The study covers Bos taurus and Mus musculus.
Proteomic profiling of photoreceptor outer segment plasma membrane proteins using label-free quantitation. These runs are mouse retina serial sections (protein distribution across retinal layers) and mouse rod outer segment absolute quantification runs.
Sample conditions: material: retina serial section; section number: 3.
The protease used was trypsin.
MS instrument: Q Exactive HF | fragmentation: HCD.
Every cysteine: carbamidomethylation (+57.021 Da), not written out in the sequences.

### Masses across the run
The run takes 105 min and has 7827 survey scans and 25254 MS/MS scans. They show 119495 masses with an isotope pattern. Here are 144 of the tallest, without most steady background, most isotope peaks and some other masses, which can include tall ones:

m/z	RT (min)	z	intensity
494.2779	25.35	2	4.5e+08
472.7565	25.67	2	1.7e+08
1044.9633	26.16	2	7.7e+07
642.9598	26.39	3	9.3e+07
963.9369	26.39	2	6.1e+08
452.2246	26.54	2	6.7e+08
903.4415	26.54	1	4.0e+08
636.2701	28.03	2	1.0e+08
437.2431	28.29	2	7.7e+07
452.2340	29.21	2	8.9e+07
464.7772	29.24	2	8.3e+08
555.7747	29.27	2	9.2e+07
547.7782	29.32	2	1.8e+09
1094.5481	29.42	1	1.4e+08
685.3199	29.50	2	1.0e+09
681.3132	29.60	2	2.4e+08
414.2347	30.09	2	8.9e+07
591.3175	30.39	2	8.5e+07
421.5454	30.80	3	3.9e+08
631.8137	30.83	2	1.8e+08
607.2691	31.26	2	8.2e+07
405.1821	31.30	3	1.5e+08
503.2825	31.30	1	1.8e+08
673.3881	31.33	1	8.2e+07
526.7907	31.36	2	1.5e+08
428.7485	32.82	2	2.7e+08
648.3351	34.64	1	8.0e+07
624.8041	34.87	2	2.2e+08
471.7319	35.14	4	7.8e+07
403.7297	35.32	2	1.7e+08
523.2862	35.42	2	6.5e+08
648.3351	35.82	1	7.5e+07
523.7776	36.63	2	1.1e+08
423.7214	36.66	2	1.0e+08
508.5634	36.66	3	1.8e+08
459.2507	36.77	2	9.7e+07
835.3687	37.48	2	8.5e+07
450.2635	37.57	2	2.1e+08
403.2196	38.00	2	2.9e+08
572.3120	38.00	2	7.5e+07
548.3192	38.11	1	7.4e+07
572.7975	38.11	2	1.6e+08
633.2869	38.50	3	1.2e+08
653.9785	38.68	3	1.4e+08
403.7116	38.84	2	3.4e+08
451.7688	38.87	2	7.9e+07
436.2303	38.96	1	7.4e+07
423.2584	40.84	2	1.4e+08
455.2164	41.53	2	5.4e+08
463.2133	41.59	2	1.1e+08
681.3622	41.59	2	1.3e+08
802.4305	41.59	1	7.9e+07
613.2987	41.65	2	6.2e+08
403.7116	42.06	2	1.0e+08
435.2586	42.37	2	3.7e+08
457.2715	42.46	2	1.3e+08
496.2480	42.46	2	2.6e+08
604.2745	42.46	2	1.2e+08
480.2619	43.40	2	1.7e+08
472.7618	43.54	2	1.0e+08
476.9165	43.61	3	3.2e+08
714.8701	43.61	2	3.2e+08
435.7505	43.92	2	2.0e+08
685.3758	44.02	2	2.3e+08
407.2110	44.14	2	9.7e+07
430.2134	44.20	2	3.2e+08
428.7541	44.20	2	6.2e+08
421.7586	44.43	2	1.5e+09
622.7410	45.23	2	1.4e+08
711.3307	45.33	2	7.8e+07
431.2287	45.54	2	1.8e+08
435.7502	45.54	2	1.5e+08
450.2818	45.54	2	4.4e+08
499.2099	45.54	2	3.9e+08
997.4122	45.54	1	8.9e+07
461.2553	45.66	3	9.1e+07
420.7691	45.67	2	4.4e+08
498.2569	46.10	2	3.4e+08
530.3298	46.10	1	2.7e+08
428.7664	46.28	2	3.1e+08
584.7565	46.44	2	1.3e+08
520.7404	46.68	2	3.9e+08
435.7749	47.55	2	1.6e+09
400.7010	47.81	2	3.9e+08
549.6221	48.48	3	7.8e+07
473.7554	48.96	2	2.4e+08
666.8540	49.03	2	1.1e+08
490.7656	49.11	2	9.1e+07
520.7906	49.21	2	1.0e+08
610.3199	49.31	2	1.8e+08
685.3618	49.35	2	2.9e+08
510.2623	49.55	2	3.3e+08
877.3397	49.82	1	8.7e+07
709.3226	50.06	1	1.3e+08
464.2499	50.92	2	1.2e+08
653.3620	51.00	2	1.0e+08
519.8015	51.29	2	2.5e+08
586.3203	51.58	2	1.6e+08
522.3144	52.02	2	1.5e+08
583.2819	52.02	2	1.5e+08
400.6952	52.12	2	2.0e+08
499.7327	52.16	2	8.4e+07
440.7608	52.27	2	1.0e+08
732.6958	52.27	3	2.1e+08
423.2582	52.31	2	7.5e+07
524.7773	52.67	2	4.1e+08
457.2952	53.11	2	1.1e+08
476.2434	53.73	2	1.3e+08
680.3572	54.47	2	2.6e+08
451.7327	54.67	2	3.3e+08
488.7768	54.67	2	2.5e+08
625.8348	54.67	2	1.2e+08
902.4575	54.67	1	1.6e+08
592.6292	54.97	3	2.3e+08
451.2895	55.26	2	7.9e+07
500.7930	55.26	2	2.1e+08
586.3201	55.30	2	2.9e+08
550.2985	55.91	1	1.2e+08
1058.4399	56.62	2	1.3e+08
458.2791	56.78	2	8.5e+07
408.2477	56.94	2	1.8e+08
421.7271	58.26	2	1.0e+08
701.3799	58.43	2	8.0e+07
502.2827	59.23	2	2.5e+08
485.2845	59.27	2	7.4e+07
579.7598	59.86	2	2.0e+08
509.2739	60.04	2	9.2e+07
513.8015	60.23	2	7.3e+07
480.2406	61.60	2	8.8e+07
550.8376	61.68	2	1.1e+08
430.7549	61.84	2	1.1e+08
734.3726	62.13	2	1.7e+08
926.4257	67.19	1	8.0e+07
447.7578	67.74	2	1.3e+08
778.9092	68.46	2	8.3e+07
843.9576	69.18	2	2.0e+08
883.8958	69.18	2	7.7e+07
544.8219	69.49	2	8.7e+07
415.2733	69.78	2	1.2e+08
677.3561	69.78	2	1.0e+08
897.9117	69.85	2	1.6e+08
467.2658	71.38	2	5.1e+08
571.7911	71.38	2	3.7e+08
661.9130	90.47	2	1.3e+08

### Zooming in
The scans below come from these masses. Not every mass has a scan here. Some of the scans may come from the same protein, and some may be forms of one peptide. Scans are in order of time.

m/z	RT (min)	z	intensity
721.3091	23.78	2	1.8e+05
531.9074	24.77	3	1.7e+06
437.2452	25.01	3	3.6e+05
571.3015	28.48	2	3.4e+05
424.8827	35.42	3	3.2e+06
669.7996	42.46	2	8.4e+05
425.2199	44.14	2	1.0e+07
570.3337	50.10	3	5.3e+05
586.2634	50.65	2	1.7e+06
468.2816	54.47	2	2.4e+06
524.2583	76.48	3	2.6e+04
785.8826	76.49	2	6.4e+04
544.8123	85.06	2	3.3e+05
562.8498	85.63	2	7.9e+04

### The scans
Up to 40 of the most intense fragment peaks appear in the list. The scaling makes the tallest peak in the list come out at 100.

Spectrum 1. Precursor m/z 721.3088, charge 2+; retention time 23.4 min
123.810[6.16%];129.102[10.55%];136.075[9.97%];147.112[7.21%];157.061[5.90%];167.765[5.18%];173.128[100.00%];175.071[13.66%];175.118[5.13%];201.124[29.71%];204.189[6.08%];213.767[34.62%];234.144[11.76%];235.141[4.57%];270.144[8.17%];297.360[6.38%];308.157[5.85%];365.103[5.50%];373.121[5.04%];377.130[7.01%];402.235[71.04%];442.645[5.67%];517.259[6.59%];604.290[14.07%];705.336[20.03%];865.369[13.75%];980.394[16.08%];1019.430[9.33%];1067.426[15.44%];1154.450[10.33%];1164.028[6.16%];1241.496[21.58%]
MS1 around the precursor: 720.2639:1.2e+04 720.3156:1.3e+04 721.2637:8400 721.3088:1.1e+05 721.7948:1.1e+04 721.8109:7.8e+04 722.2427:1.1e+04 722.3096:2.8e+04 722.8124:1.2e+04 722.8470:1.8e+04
Assignment: SLSSSDCTSDPASK 0.99
Matched peaks: 129.102 -> y1-H2O | 147.112 -> y1 | 157.061 -> internal SS-H2O | 173.128 -> a2 | 175.071 -> internal SS | 201.124 -> b2 | 234.144 -> y2 | 270.144 -> b3-H2O | 377.130 -> internal SSSD | 402.235 -> y4 | 517.259 -> y5 | 604.290 -> y6 | 705.336 -> y7 | 865.369 -> y8 | 980.394 -> y9 | 1067.426 -> y10 | 1154.450 -> y11 | 1241.496 -> y12

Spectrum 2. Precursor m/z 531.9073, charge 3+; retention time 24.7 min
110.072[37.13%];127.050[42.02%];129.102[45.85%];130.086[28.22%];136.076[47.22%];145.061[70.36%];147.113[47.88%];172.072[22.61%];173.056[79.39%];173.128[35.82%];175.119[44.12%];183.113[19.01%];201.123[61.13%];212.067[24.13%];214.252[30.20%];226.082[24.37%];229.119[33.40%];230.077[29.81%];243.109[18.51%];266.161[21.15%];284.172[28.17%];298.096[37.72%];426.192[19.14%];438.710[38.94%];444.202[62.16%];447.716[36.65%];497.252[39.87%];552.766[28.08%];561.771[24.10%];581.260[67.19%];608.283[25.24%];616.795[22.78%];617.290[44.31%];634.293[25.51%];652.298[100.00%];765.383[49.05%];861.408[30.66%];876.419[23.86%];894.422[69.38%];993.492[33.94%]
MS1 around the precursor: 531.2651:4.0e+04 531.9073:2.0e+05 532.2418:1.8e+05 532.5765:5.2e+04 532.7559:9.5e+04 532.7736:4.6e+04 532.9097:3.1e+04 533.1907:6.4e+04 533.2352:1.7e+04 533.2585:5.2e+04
Assignment: N(deam)GGNQEVEIAHCHK 0.90
Matched peaks: 110.072 -> imm(H) | 129.102 -> y1-H2O | 130.086 -> y1-NH3 | 145.061 -> a2 | 147.113 -> y1 | 172.072 -> internal GN | 173.056 -> b2 | 201.123 -> internal EV-CO | 212.067 -> b3-H2O | 229.119 -> internal EV | 230.077 -> b3 | 243.109 -> internal NQ | 266.161 -> y2-H2O | 284.172 -> y2 | 298.096 -> internal HC | 426.192 -> y3-H2O | 438.710 -> y7-H2O++ | 444.202 -> y3 | 447.716 -> y7++ | 497.252 -> y8++ | 552.766 -> y9-H2O++ | 561.771 -> y9++ | 581.260 -> y4 | 616.795 -> y10-H2O++ | 617.290 -> y10-NH3++ | 652.298 -> y5 | 765.383 -> y6 | 876.419 -> y7-H2O | 894.422 -> y7 | 993.492 -> y8

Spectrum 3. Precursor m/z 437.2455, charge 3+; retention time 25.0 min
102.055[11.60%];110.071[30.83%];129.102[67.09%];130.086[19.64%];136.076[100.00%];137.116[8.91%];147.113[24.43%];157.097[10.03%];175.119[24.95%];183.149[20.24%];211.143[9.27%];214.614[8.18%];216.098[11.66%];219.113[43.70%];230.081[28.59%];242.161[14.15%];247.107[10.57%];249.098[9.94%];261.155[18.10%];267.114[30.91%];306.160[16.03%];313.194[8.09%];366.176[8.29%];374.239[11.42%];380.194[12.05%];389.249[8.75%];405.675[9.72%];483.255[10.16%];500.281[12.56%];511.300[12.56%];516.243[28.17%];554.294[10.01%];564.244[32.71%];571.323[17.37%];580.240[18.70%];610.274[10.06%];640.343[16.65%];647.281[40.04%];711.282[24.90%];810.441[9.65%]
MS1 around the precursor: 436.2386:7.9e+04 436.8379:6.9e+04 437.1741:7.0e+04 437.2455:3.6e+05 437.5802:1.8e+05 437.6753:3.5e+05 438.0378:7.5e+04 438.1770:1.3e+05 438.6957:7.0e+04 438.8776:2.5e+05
Assignment: KQKEGGAAAPQPK 0.50 or LHKAATIGNEQK 0.05
The evidence is split between these peptides.
Matched peaks for the first candidate: 102.055 -> imm(E) | 129.102 -> y1-H2O | 130.086 -> y1-NH3 | 147.113 -> y1 | 306.160 -> b6-NH3++ | 554.294 -> b5-NH3 | 571.323 -> b5

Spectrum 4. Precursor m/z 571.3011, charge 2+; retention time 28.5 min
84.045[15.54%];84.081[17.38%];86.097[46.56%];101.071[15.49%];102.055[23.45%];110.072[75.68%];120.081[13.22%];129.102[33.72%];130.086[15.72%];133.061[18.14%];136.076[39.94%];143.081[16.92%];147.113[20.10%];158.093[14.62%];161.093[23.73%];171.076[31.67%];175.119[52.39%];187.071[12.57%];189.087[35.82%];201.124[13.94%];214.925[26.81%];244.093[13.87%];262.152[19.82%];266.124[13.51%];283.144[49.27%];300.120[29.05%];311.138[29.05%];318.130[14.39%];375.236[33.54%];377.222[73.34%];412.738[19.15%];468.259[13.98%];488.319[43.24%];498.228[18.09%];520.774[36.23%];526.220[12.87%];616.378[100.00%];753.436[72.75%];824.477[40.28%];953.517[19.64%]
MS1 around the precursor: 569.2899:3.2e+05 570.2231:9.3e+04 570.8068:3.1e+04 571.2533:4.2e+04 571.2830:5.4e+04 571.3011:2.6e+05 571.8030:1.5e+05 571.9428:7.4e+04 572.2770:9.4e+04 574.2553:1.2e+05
Assignment: TSEAHQILSR 0.99
Matched peaks: 84.045 -> imm(E-H2O) | 86.097 -> imm(L/I) | 101.071 -> imm(Q) | 102.055 -> imm(E) | 110.072 -> imm(H) | 158.093 -> y1-NH3 | 161.093 -> a2 | 171.076 -> b2-H2O | 175.119 -> y1 | 189.087 -> b2 | 201.124 -> internal LS | 262.152 -> y2 | 266.124 -> internal HQ | 300.120 -> b3-H2O | 318.130 -> b3 | 375.236 -> y3 | 377.222 -> y6++ | 412.738 -> y7++ | 468.259 -> y8-H2O++ | 488.319 -> y4 | 498.228 -> a5 | 520.774 -> y9++ | 526.220 -> b5 | 616.378 -> y5 | 753.436 -> y6 | 824.477 -> y7 | 953.517 -> y8

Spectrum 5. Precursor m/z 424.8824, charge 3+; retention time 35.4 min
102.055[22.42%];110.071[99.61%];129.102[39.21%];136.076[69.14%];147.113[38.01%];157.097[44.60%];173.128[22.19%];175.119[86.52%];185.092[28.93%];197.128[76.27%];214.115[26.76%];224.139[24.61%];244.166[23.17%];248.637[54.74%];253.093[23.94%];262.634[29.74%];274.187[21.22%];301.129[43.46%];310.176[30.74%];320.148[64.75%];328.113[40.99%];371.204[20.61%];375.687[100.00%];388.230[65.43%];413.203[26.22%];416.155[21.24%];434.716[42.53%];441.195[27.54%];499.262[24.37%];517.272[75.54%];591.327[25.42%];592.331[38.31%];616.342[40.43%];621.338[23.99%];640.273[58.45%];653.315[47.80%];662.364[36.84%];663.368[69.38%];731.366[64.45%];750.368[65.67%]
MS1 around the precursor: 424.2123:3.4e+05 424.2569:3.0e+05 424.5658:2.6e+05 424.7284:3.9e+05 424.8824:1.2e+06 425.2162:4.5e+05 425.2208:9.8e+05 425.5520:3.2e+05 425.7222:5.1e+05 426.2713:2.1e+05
Assignment: QLYHDVENVR 0.99
Matched peaks: 102.055 -> imm(E) | 110.071 -> imm(H) | 136.076 -> imm(Y) | 175.119 -> y1 | 224.139 -> b2-H2O | 253.093 -> internal HD | 262.634 -> b4-H2O++ | 274.187 -> y2 | 301.129 -> internal YH | 320.148 -> b5-H2O++ | 371.204 -> y3-NH3 | 388.230 -> y3 | 416.155 -> internal YHD | 434.716 -> y7++ | 499.262 -> y4-H2O | 517.272 -> y4 | 616.342 -> y5 | 640.273 -> b5-NH3 | 731.366 -> y6

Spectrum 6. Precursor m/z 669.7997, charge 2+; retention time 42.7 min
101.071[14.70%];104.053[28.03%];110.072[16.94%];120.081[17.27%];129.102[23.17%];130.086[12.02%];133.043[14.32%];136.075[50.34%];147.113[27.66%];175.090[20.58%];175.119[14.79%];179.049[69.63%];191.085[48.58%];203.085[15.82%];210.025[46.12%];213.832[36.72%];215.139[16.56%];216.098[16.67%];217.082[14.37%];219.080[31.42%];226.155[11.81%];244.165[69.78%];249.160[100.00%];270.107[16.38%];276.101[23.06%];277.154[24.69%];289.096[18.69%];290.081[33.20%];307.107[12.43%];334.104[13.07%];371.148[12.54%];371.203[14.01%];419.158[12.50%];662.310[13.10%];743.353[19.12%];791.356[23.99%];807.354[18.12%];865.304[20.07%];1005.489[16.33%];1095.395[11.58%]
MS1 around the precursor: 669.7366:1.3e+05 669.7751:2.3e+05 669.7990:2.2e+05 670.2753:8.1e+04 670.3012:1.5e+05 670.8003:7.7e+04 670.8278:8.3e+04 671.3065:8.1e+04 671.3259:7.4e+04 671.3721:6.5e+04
Assignment: no reliable match

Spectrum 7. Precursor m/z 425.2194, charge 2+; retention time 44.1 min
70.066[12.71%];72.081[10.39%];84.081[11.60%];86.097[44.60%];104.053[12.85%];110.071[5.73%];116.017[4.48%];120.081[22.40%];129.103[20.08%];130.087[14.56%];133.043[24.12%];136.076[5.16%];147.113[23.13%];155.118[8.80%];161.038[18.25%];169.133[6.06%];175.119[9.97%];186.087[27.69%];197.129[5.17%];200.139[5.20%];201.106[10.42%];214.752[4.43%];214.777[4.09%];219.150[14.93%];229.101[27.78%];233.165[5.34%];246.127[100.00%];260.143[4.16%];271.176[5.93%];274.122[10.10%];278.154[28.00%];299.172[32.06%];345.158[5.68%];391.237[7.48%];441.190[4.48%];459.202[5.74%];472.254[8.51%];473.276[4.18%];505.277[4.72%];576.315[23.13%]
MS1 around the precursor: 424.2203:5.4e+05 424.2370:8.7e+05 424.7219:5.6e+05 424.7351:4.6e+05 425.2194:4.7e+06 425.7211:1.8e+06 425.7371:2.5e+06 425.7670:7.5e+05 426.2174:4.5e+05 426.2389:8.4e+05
Assignment: CIANIMK 0.99
Matched peaks: 84.081 -> imm(K-NH3) | 86.097 -> imm(L/I) | 104.053 -> imm(M) | 129.103 -> y1-H2O | 130.087 -> y1-NH3 | 133.043 -> a1 | 147.113 -> y1 | 186.087 -> internal AN | 246.127 -> a2 | 260.143 -> y2-H2O | 274.122 -> b2 | 278.154 -> y2 | 299.172 -> internal IAN | 345.158 -> b3 | 391.237 -> y3 | 441.190 -> b4-H2O | 459.202 -> b4 | 505.277 -> y4 | 576.315 -> y5

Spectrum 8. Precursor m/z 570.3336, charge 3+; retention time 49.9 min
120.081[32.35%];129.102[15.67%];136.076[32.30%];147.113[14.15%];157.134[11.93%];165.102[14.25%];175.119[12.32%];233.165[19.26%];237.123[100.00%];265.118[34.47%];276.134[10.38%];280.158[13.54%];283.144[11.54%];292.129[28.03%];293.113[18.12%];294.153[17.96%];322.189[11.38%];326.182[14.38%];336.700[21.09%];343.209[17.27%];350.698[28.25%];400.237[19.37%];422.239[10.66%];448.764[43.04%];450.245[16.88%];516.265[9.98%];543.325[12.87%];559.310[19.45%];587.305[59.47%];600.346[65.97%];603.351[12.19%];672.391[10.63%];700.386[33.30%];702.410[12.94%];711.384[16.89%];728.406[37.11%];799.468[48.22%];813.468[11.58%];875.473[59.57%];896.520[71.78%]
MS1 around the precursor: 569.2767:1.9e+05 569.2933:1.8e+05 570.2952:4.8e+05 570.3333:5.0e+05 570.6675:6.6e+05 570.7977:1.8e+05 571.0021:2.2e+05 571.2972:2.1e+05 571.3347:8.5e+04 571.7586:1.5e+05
Assignment: AIHQHLLPPVQQSLK 0.99
Matched peaks: 129.102 -> y1-H2O | 147.113 -> y1 | 157.134 -> a2 | 294.153 -> b5++ | 322.189 -> b3 | 350.698 -> b6++ | 400.237 -> y7++ | 422.239 -> internal PPVQ | 448.764 -> y8++ | 450.245 -> b4 | 516.265 -> internal IHQH | 559.310 -> a5 | 587.305 -> b5 | 603.351 -> y5 | 672.391 -> a6 | 700.386 -> b6 | 702.410 -> y6 | 799.468 -> y7 | 813.468 -> b7 | 896.520 -> y8

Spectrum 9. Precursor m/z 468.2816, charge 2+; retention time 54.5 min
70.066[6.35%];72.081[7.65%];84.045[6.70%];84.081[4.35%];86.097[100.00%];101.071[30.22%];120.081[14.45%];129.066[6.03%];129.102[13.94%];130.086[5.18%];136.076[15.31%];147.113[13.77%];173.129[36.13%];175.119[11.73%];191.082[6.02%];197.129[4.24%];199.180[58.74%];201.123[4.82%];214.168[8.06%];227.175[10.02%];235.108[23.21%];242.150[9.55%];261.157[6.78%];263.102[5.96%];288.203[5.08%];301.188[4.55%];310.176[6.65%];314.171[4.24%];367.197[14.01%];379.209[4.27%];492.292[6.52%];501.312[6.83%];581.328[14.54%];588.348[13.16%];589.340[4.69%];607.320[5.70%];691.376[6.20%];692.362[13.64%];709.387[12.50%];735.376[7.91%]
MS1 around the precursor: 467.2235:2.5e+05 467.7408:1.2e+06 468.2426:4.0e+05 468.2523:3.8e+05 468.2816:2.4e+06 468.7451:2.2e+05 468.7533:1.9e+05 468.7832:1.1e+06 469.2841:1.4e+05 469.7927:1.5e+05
Assignment: LLQITGYK 0.99
Matched peaks: 84.045 -> imm(Q-NH3) | 84.081 -> imm(K-NH3) | 86.097 -> imm(L/I) | 101.071 -> imm(Q) | 129.102 -> y1-H2O | 130.086 -> y1-NH3 | 136.076 -> imm(Y) | 147.113 -> y1 | 199.180 -> a2 | 227.175 -> b2 | 242.150 -> internal LQ | 310.176 -> y2 | 367.197 -> y3 | 581.328 -> y5 | 691.376 -> y6-H2O | 692.362 -> y6-NH3 | 709.387 -> y6

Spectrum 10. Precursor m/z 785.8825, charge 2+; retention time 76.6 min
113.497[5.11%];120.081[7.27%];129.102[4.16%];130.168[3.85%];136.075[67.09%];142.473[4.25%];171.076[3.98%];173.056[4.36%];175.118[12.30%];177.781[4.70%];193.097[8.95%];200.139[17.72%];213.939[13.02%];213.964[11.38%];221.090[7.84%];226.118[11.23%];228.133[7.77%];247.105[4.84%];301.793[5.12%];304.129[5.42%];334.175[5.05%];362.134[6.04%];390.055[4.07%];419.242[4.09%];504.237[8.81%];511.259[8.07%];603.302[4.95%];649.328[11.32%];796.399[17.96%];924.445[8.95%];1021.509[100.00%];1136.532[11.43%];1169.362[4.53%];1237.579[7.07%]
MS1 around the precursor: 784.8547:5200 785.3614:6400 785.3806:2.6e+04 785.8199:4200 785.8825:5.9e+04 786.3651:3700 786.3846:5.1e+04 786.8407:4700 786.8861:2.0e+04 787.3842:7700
Assignment: LGYTDPQFTELMR 0.99
Matched peaks: 120.081 -> imm(F) | 136.075 -> imm(Y) | 175.118 -> y1 | 193.097 -> internal GY-CO | 221.090 -> internal GY | 226.118 -> internal PQ | 334.175 -> b3 | 419.242 -> y3 | 511.259 -> y8++ | 649.328 -> y5 | 796.399 -> y6 | 924.445 -> y7 | 1021.509 -> y8 | 1136.532 -> y9 | 1237.579 -> y10

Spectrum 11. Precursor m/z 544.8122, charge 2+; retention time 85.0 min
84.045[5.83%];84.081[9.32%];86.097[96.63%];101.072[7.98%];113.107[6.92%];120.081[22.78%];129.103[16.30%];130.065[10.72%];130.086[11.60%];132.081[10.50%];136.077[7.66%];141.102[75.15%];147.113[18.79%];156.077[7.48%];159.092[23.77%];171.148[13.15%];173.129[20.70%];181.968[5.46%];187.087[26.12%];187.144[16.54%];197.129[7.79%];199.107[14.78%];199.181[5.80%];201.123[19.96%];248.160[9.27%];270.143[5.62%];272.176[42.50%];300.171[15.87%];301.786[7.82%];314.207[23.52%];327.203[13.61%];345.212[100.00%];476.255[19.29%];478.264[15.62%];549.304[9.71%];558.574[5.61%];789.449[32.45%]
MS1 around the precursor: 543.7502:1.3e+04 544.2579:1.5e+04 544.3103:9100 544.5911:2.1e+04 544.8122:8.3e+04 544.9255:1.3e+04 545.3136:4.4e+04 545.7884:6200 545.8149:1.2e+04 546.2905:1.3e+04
Assignment: LWSLLMPTK 0.99
Matched peaks: 84.081 -> imm(K-NH3) | 86.097 -> imm(L/I) | 129.103 -> y1-H2O | 130.086 -> y1-NH3 | 147.113 -> y1 | 159.092 -> imm(W) | 173.129 -> internal SL-CO | 199.107 -> internal PT | 201.123 -> internal SL | 248.160 -> y2 | 272.176 -> a2 | 300.171 -> b2 | 314.207 -> internal SLL | 327.203 -> y3-H2O | 345.212 -> y3 | 476.255 -> y4 | 789.449 -> y7

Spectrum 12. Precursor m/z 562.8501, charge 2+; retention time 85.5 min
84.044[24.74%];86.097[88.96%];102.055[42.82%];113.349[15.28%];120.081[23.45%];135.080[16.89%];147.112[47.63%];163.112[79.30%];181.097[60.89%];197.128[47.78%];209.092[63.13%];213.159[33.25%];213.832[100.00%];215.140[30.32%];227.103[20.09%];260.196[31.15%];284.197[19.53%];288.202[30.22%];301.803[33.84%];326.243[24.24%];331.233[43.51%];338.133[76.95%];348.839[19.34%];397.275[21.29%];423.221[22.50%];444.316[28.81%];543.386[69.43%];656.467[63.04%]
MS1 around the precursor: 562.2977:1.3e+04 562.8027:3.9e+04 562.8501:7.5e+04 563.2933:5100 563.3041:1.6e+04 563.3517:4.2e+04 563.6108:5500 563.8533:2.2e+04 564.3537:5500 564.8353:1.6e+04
Assignment: EPEIIVLALK 0.99
Matched peaks: 84.044 -> imm(E-H2O) | 86.097 -> imm(L/I) | 102.055 -> a1 | 147.112 -> y1 | 209.092 -> b2-H2O | 213.159 -> internal IV | 227.103 -> b2 | 260.196 -> y2 | 284.197 -> internal VLA | 326.243 -> internal IIV | 331.233 -> y3 | 338.133 -> b3-H2O | 444.316 -> y4 | 543.386 -> y5 | 656.467 -> y6

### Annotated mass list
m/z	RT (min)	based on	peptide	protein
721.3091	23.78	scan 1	SLSSSDCTSDPASK	Prom1
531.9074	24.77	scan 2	N(deam)GGNQEVEIAHCHK	Prkar2a
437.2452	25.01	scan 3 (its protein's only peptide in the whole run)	KQKEGGAAAPQPK (uncertain)	RHBDF1, if the peptide is right (rests on one peptide)
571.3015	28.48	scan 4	TSEAHQILSR	Elmod2
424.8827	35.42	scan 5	QLYHDVENVR	Elmod2
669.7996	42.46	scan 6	not assigned	-
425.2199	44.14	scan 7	CIANIMK	Elmod2
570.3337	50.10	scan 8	AIHQHLLPPVQQSLK	a variant or close relative of Prom1
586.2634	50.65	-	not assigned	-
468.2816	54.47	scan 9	LLQITGYK	Elmod2
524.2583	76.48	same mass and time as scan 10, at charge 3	LGYTDPQFTELMR	Cs
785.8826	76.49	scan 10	LGYTDPQFTELMR	Cs
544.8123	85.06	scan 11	LWSLLMPTK	Elmod2
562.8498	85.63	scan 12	EPEIIVLALK	Prom1

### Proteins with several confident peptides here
- Scans 1, 8 and 12: 3 peptides of Prominin-1 (Prom1, O54990) or of its close relatives.
- Scans 4, 5, 7, 9 and 11: 5 peptides of ELMO domain-containing protein 2 (Elmod2, Q8BGF6). These scans cover residues 73-79, 99-116, 134-142 and 185-194 of its 293 residues.